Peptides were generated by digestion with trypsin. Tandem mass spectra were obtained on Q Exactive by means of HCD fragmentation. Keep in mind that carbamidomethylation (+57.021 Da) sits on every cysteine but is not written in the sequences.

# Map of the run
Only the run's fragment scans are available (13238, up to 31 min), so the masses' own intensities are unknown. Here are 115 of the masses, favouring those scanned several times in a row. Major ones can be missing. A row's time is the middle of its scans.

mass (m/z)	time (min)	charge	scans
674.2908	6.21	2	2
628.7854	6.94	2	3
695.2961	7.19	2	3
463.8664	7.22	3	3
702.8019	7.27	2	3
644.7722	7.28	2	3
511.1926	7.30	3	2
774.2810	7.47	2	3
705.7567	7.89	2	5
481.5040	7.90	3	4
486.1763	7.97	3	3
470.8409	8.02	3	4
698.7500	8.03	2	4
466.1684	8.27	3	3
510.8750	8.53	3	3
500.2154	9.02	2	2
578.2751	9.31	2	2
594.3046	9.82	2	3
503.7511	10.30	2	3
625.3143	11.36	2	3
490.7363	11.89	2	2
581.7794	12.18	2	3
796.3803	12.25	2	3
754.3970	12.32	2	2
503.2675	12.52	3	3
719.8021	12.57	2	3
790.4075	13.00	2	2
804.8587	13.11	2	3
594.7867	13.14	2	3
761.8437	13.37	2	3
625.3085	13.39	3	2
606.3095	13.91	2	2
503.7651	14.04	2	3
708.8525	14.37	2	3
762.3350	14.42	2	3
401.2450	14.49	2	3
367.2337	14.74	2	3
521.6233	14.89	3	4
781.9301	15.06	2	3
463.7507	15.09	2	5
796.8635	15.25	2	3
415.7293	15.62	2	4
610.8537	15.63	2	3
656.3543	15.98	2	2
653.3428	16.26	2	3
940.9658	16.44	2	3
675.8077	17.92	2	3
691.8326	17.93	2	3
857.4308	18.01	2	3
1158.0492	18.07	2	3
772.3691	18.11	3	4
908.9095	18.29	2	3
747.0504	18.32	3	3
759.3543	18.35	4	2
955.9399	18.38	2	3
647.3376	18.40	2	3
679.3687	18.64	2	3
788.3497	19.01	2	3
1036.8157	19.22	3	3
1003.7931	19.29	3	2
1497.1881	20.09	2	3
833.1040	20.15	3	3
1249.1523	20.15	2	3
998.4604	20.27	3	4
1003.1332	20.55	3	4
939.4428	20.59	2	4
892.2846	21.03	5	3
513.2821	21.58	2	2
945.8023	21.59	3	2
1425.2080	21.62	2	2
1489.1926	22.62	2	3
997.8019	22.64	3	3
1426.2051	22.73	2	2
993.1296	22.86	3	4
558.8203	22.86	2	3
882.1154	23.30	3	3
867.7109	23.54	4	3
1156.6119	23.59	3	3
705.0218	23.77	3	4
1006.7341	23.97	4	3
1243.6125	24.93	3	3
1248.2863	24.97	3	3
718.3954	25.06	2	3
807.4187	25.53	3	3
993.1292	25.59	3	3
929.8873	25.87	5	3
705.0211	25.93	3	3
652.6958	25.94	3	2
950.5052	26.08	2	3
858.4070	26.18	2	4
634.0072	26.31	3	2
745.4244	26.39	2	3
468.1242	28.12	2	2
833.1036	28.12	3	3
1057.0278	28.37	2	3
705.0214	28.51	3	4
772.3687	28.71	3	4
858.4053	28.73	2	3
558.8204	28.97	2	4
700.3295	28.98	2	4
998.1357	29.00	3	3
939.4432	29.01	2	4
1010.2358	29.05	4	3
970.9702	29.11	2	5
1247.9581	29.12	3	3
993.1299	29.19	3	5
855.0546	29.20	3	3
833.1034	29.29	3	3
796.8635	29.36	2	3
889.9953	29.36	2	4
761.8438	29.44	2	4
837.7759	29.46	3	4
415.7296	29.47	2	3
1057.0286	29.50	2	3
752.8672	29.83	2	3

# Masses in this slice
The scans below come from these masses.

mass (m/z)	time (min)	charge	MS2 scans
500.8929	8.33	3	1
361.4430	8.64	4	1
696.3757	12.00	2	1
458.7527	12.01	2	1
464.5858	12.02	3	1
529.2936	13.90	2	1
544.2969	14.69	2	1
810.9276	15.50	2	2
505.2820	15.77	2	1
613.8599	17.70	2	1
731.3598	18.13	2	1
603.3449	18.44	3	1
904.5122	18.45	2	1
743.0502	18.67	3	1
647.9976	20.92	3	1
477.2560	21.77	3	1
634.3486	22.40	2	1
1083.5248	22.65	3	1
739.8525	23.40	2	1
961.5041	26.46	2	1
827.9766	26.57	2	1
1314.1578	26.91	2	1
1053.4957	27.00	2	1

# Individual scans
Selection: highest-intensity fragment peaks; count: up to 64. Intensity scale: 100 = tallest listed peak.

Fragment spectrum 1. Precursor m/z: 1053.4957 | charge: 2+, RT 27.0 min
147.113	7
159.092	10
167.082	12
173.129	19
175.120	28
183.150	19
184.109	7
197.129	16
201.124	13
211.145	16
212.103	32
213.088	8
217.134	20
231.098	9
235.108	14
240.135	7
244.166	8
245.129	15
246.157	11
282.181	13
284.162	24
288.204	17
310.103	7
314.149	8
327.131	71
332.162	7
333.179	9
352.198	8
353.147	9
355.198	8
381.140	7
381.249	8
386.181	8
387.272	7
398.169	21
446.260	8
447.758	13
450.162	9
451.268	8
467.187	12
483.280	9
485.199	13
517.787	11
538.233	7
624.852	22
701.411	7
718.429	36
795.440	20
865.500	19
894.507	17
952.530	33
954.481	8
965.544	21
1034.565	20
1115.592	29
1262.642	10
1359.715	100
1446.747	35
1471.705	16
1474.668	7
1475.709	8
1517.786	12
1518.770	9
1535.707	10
Annotation: 1359.715 is y11 | 327.131 is PND internal | 718.429 is y6 | 1446.747 is y12 | 952.530 is y8 | 1115.592 is y9 | 175.120 is y1 | 398.169 is PNDA internal | 865.500 is y7 | 235.108 is a2 | 485.199 is PNDAS internal | 1517.786 is y13 | 332.162 is a3 | 387.272 is y3
Rank 1: DFPNDASPFYSFPSFLVR (very likely, 90%)

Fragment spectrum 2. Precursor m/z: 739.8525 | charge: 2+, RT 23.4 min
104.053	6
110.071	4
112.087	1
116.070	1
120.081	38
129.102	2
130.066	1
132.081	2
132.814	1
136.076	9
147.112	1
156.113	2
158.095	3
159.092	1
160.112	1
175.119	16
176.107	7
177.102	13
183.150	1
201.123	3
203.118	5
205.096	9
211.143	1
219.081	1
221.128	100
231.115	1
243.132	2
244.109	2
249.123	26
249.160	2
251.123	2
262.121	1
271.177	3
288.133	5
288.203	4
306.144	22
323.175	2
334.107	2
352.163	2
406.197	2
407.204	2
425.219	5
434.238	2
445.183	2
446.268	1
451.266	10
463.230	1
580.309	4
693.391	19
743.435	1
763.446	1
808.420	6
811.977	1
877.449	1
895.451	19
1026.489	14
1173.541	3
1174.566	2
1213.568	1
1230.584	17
Annotation: 221.128 is a2 | 120.081 is immonium F | 249.123 is b2 | 306.144 is b3 | 693.391 is y5 | 895.451 is y7 | 1230.584 is y10 | 175.119 is y1 | 1026.489 is y8 | 177.102 is FG-CO internal | 451.266 is y3 | 136.076 is immonium Y | 205.096 is FG internal | 104.053 is immonium M | 808.420 is y6 | 288.133 is b3-H2O | 580.309 is y4 | 288.203 is y2 | 271.177 is y2-NH3 | 352.163 is FGF internal | 434.238 is y3-NH3 | 243.132 is IE internal | 334.107 is MSD internal | 406.197 is IEY internal | 231.115 is b2-H2O | 219.081 is MS internal | 112.087 is immonium R-NH3
Rank 1: TFGFMSDIEYLR (near certain, 99%)

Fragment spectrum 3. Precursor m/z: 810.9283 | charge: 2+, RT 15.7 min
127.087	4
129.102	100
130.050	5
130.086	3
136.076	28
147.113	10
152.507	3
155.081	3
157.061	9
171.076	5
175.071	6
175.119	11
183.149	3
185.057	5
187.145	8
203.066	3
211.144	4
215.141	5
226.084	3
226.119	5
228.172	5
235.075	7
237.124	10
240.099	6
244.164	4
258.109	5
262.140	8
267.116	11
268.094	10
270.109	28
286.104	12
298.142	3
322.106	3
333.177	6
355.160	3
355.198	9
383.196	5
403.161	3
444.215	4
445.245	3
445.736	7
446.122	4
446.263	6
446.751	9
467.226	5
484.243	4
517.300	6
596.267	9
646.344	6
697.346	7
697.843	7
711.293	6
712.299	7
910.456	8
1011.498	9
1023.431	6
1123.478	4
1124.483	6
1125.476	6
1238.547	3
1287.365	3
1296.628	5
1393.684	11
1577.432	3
Annotation: 129.102 is y1-H2O | 136.076 is immonium Y | 270.109 is PGD internal | 1393.684 is y13 | 147.113 is y1 | 1011.498 is y9 | 910.456 is y8 | 262.140 is y2 | 697.843 is y13^2 isotope | 697.346 is y13^2 | 446.263 is y4 | 333.177 is y3 | 646.344 is y6 | 517.300 is y5 | 228.172 is b2 | 1296.628 is y12 | 211.144 is b2-NH3 | 484.243 is PGDLT internal | 130.086 is y1-NH3
Rank 1: VKPGDLTTYEALADK (near certain, 99%)

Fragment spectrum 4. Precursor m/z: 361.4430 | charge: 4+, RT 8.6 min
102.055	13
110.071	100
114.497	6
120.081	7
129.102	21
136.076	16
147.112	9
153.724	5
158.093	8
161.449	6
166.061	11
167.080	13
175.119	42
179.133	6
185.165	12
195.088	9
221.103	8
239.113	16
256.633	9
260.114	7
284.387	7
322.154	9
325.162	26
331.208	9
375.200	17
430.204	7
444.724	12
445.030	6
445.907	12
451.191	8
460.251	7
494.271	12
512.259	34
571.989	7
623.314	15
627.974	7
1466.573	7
Annotation: 110.071 is immonium H | 175.119 is y1 | 512.259 is y4 | 325.162 is y5^2 | 375.200 is y3 | 239.113 is b2 | 102.055 is immonium E | 322.154 is b3-H2O | 256.633 is y4^2 | 158.093 is y1-NH3 | 221.103 is b2-H2O | 451.191 is b4-H2O
Rank 1: HTTEILVHHAER (very likely, 90%)

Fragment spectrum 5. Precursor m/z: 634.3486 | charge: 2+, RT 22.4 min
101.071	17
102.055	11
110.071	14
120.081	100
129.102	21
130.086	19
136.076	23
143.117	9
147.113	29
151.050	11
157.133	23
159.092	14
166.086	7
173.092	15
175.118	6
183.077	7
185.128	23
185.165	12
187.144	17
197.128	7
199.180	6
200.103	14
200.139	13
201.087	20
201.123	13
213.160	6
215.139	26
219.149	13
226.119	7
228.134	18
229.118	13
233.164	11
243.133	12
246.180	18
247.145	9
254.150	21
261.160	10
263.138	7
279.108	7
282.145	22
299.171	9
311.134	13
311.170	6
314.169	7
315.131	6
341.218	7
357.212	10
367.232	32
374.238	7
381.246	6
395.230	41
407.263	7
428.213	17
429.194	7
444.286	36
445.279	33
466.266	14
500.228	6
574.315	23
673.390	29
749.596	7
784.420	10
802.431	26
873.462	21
Annotation: 395.230 is b4 | 445.279 is y4 | 367.232 is a4 | 673.390 is y6 | 147.113 is y1 | 802.431 is y7 | 574.315 is y5 | 282.145 is b3 | 254.150 is a3 | 873.462 is y8 | 129.102 is y1-H2O | 130.086 is y1-NH3 | 246.180 is y2 | 428.213 is VEAQ internal | 101.071 is immonium Q | 466.266 is b5 | 102.055 is immonium E | 357.212 is y3-NH3 | 784.420 is y7-H2O | 299.171 is AQV internal | 374.238 is y3 | 314.169 is LAE internal | 183.077 is b2
Rank 1: (pyro)-QAVLAEVEAQVK (near certain, 99%)

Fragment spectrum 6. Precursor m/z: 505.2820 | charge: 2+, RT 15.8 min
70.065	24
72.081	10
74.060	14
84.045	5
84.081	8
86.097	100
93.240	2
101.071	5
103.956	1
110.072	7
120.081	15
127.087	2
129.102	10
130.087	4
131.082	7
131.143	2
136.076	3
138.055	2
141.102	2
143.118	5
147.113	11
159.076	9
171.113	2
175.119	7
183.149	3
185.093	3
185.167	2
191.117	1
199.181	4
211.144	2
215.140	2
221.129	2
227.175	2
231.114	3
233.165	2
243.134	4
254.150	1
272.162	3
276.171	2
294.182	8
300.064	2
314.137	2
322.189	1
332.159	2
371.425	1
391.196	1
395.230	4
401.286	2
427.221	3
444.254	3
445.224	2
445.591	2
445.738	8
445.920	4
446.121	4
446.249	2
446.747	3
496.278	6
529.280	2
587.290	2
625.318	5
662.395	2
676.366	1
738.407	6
Annotation: 86.097 is immonium L/I | 120.081 is immonium F | 74.060 is a1 | 147.113 is y1 | 129.102 is y1-H2O | 159.076 is b2 | 294.182 is y2 | 84.081 is immonium K-NH3 | 131.082 is a2 | 738.407 is y6 | 496.278 is y4 | 625.318 is y5 | 143.118 is GI-CO internal | 84.045 is immonium E-H2O | 130.087 is y1-NH3 | 243.134 is IE internal | 199.181 is II-CO internal | 395.230 is y3 | 272.162 is b3 | 171.113 is GI internal | 276.171 is y2-H2O | 446.249 is y8-NH3^2 | 215.140 is IE-CO internal | 227.175 is II internal | 254.150 is b3-H2O
Rank 1: TGIIETTFK (near certain, 99%)

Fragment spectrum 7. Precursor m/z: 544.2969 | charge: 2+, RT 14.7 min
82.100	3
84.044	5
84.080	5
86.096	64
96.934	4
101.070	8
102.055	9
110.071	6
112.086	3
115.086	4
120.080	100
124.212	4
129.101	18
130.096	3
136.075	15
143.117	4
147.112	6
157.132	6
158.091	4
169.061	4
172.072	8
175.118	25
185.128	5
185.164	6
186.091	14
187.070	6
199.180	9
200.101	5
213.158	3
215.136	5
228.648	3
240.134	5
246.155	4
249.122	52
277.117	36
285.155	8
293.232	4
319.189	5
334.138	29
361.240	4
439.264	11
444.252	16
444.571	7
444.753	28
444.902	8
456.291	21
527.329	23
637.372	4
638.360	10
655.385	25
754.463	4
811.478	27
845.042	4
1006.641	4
Annotation: 120.080 is immonium F | 86.096 is immonium L/I | 249.122 is a2 | 277.117 is b2 | 334.138 is b3 | 811.478 is y8 | 655.385 is y6 | 175.118 is y1 | 527.329 is y5 | 456.291 is y4 | 439.264 is y4-NH3 | 638.360 is y6-NH3 | 102.055 is immonium E | 285.155 is GVQ internal | 101.070 is immonium Q | 187.070 is EG internal | 157.132 is LA-CO internal | 84.044 is immonium E-H2O | 185.128 is LA internal | 200.101 is QA internal | 246.155 is y2 | 158.091 is y1-NH3 | 169.061 is EG-H2O internal | 112.086 is immonium R-NH3
Rank 1: FEGVQAPLAR (near certain, 99%)

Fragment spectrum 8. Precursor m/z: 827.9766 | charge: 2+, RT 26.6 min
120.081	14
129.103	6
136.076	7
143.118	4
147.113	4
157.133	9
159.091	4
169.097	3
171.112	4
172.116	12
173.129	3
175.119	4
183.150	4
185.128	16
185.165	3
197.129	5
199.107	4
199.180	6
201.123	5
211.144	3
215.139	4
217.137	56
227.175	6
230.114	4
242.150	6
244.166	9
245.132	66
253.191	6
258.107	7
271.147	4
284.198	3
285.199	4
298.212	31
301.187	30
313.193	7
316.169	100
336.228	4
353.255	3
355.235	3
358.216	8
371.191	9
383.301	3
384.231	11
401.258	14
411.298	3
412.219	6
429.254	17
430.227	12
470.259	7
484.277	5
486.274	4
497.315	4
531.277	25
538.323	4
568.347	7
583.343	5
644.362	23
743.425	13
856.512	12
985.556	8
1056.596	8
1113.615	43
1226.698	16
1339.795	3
Annotation: 316.169 is b3 | 245.132 is b2 | 217.137 is a2 | 1113.615 is y11 | 298.212 is LAL internal | 301.187 is y3 | 531.277 is y5 | 644.362 is y6 | 429.254 is b4 | 1226.698 is y12 | 185.128 is LA internal | 401.258 is a4 | 743.425 is y7 | 856.512 is y8 | 430.227 is y4 | 157.133 is LA-CO internal | 244.166 is y2 | 371.191 is LGAE internal | 985.556 is y9 | 1056.596 is y10 | 258.107 is GAE internal | 412.219 is y4-H2O | 129.103 is y1-H2O | 242.150 is LGA internal | 199.180 is LL-CO internal | 227.175 is LL internal | 484.277 is y9-H2O^2 | 197.129 is LT-H2O internal | 171.112 is LG internal | 215.139 is LT internal | 143.118 is LG-CO internal | 147.113 is y1 | 355.235 is ALLG internal | 284.198 is LLG internal | 411.298 is LALL internal
Rank 1: MLALLGAELVLTEGPK (near certain, 99%)

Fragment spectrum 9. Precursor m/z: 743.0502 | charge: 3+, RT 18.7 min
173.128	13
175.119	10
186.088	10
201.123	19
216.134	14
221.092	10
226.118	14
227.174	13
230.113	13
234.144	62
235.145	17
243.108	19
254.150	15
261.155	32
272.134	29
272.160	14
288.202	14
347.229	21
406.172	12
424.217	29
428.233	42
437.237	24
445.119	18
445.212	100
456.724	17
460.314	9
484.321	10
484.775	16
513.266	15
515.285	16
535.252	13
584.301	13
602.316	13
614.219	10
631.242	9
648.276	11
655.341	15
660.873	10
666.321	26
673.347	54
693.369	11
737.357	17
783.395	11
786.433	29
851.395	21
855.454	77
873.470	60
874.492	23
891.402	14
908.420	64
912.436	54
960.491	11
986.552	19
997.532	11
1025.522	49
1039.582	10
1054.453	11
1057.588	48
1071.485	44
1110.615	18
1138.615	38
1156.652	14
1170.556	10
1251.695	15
Annotation: 855.454 is b9-H2O | 908.420 is y8 | 873.470 is b9 | 673.347 is b7 | 1057.588 is b11 | 1071.485 is y9 | 428.233 is b9-H2O^2 | 261.155 is y2 | 786.433 is b8 | 424.217 is y3 | 666.321 is y5 | 437.237 is b9^2 | 851.395 is y7 | 243.108 is NQ internal | 986.552 is b10 | 201.123 is LS internal | 737.357 is y6 | 515.285 is b5 | 484.775 is b10-H2O^2 | 254.150 is LSA-H2O internal | 655.341 is b7-H2O | 272.160 is LSA internal | 1156.652 is b12 | 891.402 is y8-NH3 | 535.252 is y4-NH3 | 602.316 is b6 | 584.301 is b6-H2O | 173.128 is LS-CO internal | 406.172 is NQY internal | 1054.453 is y9-NH3 | 1170.556 is y10 | 1039.582 is b11-H2O | 221.092 is YG internal | 186.088 is NA internal
Rank 1: KGDTLSAISLAVYGNANQYNK (near certain, 99%)

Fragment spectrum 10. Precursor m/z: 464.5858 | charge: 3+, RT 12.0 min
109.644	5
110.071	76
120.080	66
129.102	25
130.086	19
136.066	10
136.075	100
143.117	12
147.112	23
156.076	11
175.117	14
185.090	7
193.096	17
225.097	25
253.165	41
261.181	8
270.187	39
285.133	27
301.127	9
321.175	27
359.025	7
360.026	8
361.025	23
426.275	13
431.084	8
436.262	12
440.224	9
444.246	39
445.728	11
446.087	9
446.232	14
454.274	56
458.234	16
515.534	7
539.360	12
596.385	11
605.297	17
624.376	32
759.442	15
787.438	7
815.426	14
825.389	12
Annotation: 136.075 is immonium Y | 110.071 is immonium H | 120.080 is immonium F | 454.274 is b4 | 253.165 is b2-NH3 | 270.187 is b2 | 624.376 is b6 | 285.133 is FH internal | 321.175 is y3 | 225.097 is HS internal | 129.102 is y1-H2O | 147.112 is y1 | 130.086 is y1-NH3 | 605.297 is y5 | 458.234 is y4 | 759.442 is a7 | 175.117 is b3-H2O^2 | 426.275 is a4 | 825.389 is y7 | 436.262 is b4-H2O | 596.385 is a6 | 440.224 is y4-H2O | 787.438 is b7 | 185.090 is PS internal
Rank 1: IRPSIGYFHSSK (near certain, 99%)

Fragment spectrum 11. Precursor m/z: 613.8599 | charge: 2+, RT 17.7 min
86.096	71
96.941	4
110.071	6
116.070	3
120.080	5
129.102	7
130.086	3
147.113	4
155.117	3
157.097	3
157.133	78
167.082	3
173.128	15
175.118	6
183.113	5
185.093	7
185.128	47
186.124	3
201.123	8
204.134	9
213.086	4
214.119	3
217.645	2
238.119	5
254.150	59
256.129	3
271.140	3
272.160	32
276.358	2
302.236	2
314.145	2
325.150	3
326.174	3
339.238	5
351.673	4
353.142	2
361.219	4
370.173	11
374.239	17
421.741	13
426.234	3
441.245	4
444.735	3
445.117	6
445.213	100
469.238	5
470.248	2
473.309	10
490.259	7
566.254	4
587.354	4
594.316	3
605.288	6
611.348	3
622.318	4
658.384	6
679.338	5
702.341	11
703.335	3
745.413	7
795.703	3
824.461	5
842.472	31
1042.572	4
Annotation: 157.133 is a2 | 86.096 is immonium L/I | 254.150 is b3-H2O | 185.128 is b2 | 272.160 is b3 | 842.472 is y9 | 374.239 is y4 | 173.128 is IS-CO internal | 421.741 is y9^2 | 370.173 is PSAN internal | 473.309 is y5 | 204.134 is y2 | 201.123 is IS internal | 129.102 is y1-H2O | 745.413 is y8 | 185.093 is PS internal | 658.384 is y7 | 238.119 is PSA-H2O internal | 824.461 is y9-H2O | 183.113 is IS-H2O internal | 469.238 is PSANV internal | 147.113 is y1 | 587.354 is y6 | 214.119 is NV internal | 167.082 is PS-H2O internal | 157.097 is VG internal | 256.129 is PSA internal | 271.140 is NVG internal | 130.086 is y1-NH3 | 186.124 is y2-H2O
Rank 1: AISLPSANVGLGK (near certain, 99%)

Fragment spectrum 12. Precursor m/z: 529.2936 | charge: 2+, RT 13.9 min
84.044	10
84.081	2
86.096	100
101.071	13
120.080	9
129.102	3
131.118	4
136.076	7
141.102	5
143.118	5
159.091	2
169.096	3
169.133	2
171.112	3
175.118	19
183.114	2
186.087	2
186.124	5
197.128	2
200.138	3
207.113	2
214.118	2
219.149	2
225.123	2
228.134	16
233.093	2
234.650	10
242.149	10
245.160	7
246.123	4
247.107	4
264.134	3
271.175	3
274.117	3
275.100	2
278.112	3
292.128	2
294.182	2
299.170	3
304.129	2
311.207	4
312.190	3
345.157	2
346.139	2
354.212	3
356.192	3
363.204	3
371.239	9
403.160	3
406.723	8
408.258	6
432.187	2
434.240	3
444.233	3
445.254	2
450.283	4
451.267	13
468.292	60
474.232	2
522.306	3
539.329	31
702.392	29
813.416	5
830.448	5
Annotation: 86.096 is immonium L/I | 468.292 is y4 | 539.329 is y5 | 702.392 is y6 | 175.118 is y1 | 228.134 is b3 | 101.071 is immonium Q | 451.267 is y4-NH3 | 84.044 is immonium Q-NH3 | 242.149 is LQ internal | 371.239 is y3 | 136.076 is immonium Y | 830.448 is y7 | 813.416 is y7-NH3 | 143.118 is GL-CO internal | 141.102 is AP-CO internal | 450.283 is y4-H2O | 354.212 is y3-NH3 | 171.112 is GL internal | 299.170 is GLQ internal | 169.096 is AP internal | 200.138 is a3 | 264.134 is QY-CO internal | 522.306 is y5-NH3 | 356.192 is b4 | 169.133 is PV-CO internal | 197.128 is PV internal | 292.128 is QY internal | 294.182 is PPV internal
Rank 1: GGLQYAPPVR (near certain, 99%)

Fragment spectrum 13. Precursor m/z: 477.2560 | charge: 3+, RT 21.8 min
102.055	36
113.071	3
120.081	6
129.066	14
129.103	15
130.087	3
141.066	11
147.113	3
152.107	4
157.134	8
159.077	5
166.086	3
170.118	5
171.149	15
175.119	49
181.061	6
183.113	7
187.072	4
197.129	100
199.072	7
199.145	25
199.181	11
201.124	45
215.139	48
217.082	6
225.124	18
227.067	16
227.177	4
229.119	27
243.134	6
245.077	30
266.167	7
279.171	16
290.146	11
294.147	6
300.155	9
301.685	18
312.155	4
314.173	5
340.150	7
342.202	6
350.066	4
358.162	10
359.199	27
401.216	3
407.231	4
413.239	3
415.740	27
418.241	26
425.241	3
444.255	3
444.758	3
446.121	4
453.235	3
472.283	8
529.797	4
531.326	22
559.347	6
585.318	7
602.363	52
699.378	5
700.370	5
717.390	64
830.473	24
Annotation: 717.390 is y6 | 602.363 is y5 | 175.119 is y1 | 215.139 is a2 | 201.124 is DL-CO internal | 102.055 is a1 | 245.077 is ED internal | 359.199 is y6^2 | 415.740 is y7^2 | 229.119 is DL internal | 418.241 is y3 | 830.473 is y7 | 531.326 is y4 | 225.124 is b2-H2O | 301.685 is y5^2 | 227.067 is ED-H2O internal | 290.146 is y2 | 199.181 is LL-CO internal | 358.162 is LED internal | 300.155 is LDA internal | 472.283 is y8^2 | 340.150 is LED-H2O internal | 585.318 is y10-H2O^2 | 266.167 is y4^2 | 217.082 is ED-CO internal | 342.202 is DLL internal | 243.134 is b2 | 699.378 is y6-H2O | 159.077 is DA-CO internal | 700.370 is y6-NH3 | 227.177 is LL internal | 187.072 is DA internal | 529.797 is y9^2 | 407.231 is y7-NH3^2 | 401.216 is y3-NH3 | 413.239 is LLDA internal
Rank 1: ELEDLLDALKDR (near certain, 99%)

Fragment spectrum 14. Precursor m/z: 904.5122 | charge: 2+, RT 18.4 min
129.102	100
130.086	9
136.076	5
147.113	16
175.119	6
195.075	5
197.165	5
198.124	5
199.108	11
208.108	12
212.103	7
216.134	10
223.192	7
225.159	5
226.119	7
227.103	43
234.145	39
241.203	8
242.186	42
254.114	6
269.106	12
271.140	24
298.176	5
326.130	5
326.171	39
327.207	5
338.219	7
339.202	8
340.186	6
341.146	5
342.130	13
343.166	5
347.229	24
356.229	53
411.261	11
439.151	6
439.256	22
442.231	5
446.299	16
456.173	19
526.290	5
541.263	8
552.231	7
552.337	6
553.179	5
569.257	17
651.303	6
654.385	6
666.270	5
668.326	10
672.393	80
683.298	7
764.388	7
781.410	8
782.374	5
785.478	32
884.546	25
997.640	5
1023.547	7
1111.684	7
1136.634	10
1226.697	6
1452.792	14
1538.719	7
Annotation: none made
Rank 1: unknown

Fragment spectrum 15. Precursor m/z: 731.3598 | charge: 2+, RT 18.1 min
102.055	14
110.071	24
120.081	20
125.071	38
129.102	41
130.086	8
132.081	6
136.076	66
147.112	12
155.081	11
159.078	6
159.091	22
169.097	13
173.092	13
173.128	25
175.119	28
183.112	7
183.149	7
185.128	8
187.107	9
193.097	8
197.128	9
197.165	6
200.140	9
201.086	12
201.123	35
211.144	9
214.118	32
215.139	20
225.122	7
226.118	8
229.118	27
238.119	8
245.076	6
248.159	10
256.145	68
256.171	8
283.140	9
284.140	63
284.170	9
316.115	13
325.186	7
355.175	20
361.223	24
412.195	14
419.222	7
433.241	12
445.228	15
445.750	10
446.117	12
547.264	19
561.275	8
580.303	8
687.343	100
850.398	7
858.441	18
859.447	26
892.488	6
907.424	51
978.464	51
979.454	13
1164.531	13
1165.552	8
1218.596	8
Annotation: 687.343 is y7 | 136.076 is immonium Y | 907.424 is y9 | 978.464 is y10 | 201.123 is b2 | 175.119 is y1 | 173.128 is a2 | 361.223 is y3 | 159.091 is immonium W | 355.175 is PWA internal | 412.195 is PWAG internal | 1164.531 is y11 | 183.112 is b2-H2O | 850.398 is y8
Rank 1: SLPWAGYPGGDSVR (near certain, 99%)

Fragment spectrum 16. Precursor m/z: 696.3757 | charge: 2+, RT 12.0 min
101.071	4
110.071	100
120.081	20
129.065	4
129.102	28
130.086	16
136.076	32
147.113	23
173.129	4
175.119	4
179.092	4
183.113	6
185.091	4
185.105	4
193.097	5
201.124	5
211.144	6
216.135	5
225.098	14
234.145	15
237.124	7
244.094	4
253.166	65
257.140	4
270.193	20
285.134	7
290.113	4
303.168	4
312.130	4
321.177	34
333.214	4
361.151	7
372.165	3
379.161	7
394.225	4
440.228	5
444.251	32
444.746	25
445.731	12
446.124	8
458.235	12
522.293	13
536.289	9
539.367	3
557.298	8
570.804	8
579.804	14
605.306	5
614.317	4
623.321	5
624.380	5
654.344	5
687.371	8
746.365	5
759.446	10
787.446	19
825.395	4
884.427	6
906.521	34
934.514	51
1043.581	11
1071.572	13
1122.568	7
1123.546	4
Same neutral mass as scan 10, at another charge and at about the same time. Recurring here: scan 10's b2, b6, b7, y1, y3, y4, y5 and y7.
Annotation: 110.071 is immonium H | 253.166 is b2-NH3 | 934.514 is b8 | 321.177 is y3 | 906.521 is a8 | 136.076 is immonium Y | 129.102 is y1-H2O | 147.113 is y1 | 270.193 is b2 | 120.081 is immonium F | 787.446 is b7 | 130.086 is y1-NH3 | 234.145 is y2 | 225.098 is HS internal | 579.804 is b10^2 | 1071.572 is b9 | 458.235 is y4 | 1043.581 is a9 | 759.446 is a7 | 536.289 is b9^2 | 687.371 is p-H2O^2 | 570.804 is b10-H2O^2 | 1122.568 is y10 | 285.134 is FH internal | 183.113 is SI-H2O internal | 216.135 is y2-H2O | 440.228 is y4-H2O | 624.380 is b6 | 201.124 is SI internal | 605.306 is y5 | 623.321 is b11^2 | 614.317 is b11-H2O^2 | 173.129 is SI-CO internal | 185.091 is PS internal | 257.140 is FH-CO internal | 312.130 is HSS internal | 825.395 is y7 | 394.225 is b7^2 | 303.168 is y3-H2O | 372.165 is FHS internal
Rank 1: IRPSIGYFHSSK (near certain, 99%)

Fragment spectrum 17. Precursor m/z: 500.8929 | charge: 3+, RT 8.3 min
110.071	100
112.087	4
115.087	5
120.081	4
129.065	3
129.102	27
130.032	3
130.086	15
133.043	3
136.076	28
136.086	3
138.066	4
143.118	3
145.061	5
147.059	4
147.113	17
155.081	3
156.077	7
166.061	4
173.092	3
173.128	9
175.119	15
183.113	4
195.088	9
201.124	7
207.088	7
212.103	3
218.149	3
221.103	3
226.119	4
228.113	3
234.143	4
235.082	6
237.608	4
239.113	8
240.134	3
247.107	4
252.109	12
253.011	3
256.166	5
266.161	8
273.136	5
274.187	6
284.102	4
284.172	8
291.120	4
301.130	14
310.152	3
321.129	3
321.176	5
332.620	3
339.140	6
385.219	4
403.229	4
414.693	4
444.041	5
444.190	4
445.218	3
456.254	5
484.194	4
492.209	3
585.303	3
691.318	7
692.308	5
Annotation: none made
Rank 1: no peptide assigned

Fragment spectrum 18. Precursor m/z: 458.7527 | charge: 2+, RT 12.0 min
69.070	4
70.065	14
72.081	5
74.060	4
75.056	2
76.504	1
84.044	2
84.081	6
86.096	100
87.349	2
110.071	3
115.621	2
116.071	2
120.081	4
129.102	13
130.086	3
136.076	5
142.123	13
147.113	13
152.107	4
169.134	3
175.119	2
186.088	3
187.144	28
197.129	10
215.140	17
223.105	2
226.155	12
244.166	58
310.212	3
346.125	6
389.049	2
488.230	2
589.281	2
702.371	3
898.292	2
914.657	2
Annotation: 86.096 is immonium L/I | 244.166 is y2 | 187.144 is a2 | 215.140 is b2 | 70.065 is immonium P | 147.113 is y1 | 129.102 is y1-H2O | 226.155 is y2-H2O | 197.129 is b2-H2O | 346.125 is TED internal | 84.081 is immonium K-NH3 | 74.060 is immonium T | 310.212 is b3-H2O | 130.086 is y1-NH3 | 702.371 is y6 | 589.281 is y5 | 488.230 is y4 | 84.044 is immonium E-H2O
Rank 1: ITLTEDPK (very likely, 95%)

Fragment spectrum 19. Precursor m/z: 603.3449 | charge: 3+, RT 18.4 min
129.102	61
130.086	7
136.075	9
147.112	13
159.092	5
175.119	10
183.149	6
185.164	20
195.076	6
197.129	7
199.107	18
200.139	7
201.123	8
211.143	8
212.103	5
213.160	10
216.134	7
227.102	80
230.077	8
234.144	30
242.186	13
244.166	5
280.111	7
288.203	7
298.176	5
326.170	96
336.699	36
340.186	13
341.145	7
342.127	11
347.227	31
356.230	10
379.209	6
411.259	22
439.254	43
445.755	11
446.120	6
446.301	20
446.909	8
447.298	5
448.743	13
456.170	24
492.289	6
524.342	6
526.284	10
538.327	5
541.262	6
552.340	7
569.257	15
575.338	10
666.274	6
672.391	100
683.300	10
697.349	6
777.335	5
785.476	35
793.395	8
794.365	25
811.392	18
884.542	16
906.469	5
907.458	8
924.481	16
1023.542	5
Annotation: none made
Rank 1: not identified

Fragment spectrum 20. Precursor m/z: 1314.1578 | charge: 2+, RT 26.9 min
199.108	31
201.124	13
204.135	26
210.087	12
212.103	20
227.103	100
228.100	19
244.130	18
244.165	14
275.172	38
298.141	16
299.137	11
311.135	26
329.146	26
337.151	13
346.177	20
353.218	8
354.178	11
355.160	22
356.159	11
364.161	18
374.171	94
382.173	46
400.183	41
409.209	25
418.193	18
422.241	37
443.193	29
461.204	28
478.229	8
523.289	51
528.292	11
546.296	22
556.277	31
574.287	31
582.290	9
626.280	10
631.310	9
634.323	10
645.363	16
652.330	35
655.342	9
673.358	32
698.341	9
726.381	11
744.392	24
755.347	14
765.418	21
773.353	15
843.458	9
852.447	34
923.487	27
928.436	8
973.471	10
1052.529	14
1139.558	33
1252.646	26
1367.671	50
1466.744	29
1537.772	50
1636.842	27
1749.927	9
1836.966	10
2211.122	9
Annotation: 227.103 is PE internal | 374.171 is PEF internal | 523.289 is y5 | 1537.772 is y15 | 1367.671 is y13 | 400.183 is b5-H2O | 275.172 is y3 | 422.241 is y4 | 652.330 is y6 | 852.447 is y8 | 1139.558 is y11 | 673.358 is PEFSLV internal | 574.287 is PEFSL internal | 199.108 is PE-CO internal | 1466.744 is y14 | 461.204 is PEFS internal | 923.487 is y9 | 1636.842 is y16 | 329.146 is b4-H2O | 204.135 is y2 | 1252.646 is y12 | 765.418 is y7 | 228.100 is b3-H2O | 418.193 is b5 | 298.141 is APE internal | 773.353 is b8-H2O | 1052.529 is y10 | 201.124 is SL internal | 356.159 is PEF-H2O internal | 634.323 is y6-H2O | 973.471 is b10-H2O | 626.280 is b7-H2O | 1836.966 is y18 | 1749.927 is y17
Rank 1: TGSTAPEFSLVAVDLSEASLETFAGK (near certain, 99%)

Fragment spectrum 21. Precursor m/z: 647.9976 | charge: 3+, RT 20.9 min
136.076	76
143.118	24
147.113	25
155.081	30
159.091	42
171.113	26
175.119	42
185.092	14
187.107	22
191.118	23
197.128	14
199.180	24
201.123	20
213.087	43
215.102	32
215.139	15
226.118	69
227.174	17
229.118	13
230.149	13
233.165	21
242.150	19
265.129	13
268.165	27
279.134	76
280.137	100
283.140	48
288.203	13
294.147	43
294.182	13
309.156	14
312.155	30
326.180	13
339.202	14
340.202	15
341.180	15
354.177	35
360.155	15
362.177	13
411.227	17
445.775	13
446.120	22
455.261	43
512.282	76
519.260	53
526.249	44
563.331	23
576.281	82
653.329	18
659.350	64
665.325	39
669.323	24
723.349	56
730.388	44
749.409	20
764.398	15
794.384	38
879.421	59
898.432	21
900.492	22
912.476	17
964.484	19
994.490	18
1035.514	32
Annotation: 576.281 is y5 | 512.282 is y5-CH4SO | 659.350 is y6-CH4SO | 879.421 is b9 | 723.349 is y6 | 519.260 is y4 | 283.140 is b3 | 526.249 is PDVVD internal | 730.388 is y7-CH4SO | 455.261 is y4-CH4SO | 294.147 is y2 | 665.325 is b7 | 794.384 is y7 | 354.177 is b4 | 1035.514 is b11 | 312.155 is PDV internal | 155.081 is b2 | 147.113 is y1 | 900.492 is y9-CH4SO | 242.150 is GLA internal | 964.484 is y9 | 764.398 is b8 | 326.180 is a4 | 265.129 is b3-H2O | 362.177 is y6^2 | 230.149 is y2-CH4SO
Rank 1: GPQAPDVVDVGLAFGPQM(ox)K (near certain, 99%)

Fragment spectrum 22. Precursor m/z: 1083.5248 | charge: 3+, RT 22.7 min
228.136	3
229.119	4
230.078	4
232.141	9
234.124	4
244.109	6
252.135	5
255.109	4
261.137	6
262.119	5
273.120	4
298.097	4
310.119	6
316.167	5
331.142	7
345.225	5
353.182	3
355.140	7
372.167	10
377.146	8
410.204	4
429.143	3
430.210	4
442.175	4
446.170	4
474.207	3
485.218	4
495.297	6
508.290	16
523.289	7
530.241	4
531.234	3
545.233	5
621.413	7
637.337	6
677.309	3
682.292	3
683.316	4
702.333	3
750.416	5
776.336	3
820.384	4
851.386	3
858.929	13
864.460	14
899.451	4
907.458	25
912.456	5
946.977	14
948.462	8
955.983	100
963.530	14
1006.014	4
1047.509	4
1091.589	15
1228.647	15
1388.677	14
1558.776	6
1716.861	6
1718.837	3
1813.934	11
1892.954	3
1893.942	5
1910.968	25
Annotation: 955.983 is y17^2 | 1910.968 is y17 | 907.458 is y16^2 | 508.290 is y4 | 1228.647 is y10 | 1091.589 is y9 | 963.530 is y8 | 946.977 is y17-H2O^2 | 1388.677 is y11 | 864.460 is y7 | 858.929 is y15^2 | 372.167 is b3 | 232.141 is y2 | 377.146 is FDN internal | 355.140 is b3-NH3 | 523.289 is PPGTGI internal | 331.142 is GIC internal | 637.337 is y5 | 244.109 is b2 | 1716.861 is y15 | 1558.776 is y13 | 1893.942 is y17-NH3 | 252.135 is PPG internal | 345.225 is y3 | 750.416 is y6 | 262.119 is NF internal | 273.120 is GQS internal | 442.175 is b4-NH3 | 255.109 is GQS-H2O internal | 530.241 is b5 | 298.097 is CH internal | 234.124 is NF-CO internal | 410.204 is PPGTG internal | 230.078 is DN internal | 677.309 is b6 | 353.182 is PPGT internal | 228.136 is QV internal | 1892.954 is y17-H2O
Rank 1: WGQSAFDNFSVVPPGTGICHQVNLEYLGR (near certain, 99%)

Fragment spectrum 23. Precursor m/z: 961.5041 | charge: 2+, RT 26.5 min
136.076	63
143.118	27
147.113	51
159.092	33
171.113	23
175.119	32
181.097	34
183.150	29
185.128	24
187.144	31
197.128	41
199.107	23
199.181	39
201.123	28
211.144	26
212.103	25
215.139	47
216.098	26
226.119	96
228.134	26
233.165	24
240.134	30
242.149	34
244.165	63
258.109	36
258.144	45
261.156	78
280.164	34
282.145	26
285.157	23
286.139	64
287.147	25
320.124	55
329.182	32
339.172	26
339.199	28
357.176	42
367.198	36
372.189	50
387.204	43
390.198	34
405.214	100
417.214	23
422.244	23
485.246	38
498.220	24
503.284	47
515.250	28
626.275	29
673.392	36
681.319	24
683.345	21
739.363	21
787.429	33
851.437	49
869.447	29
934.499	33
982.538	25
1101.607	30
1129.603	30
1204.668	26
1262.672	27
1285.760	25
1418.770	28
Annotation: 261.156 is y2 | 286.139 is N(deam)GI internal | 320.124 is b3 | 147.113 is y1 | 372.189 is y3-H2O | 503.284 is y4 | 357.176 is LEN internal | 673.392 is y6 | 242.149 is GIA internal | 390.198 is y3 | 934.499 is y8 | 787.429 is y7 | 329.182 is NTL internal | 1418.770 is y13 | 1262.672 is y11 | 228.134 is AGV internal | 285.157 is NGL internal
Rank 1: FN(deam)GIAGVNTLFNGLLENK (very likely, 90%)

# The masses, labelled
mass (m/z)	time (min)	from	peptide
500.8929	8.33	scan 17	unknown
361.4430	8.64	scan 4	HTTEILVHHAER
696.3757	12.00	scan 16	IRPSIGYFHSSK
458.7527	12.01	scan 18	ITLTEDPK
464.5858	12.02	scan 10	IRPSIGYFHSSK
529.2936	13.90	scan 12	GGLQYAPPVR
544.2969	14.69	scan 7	FEGVQAPLAR
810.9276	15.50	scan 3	VKPGDLTTYEALADK
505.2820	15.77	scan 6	TGIIETTFK
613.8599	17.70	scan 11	AISLPSANVGLGK
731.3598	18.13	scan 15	SLPWAGYPGGDSVR
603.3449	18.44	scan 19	unknown
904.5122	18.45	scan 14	unknown
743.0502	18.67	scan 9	KGDTLSAISLAVYGNANQYNK
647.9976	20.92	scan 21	GPQAPDVVDVGLAFGPQM(ox)K
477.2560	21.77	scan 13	ELEDLLDALKDR
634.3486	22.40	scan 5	(pyro)-QAVLAEVEAQVK
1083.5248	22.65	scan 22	WGQSAFDNFSVVPPGTGICHQVNLEYLGR
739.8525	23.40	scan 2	TFGFMSDIEYLR
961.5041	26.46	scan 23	FN(deam)GIAGVNTLFNGLLENK
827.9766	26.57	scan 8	MLALLGAELVLTEGPK
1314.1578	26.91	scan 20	TGSTAPEFSLVAVDLSEASLETFAGK
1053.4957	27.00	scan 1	DFPNDASPFYSFPSFLVR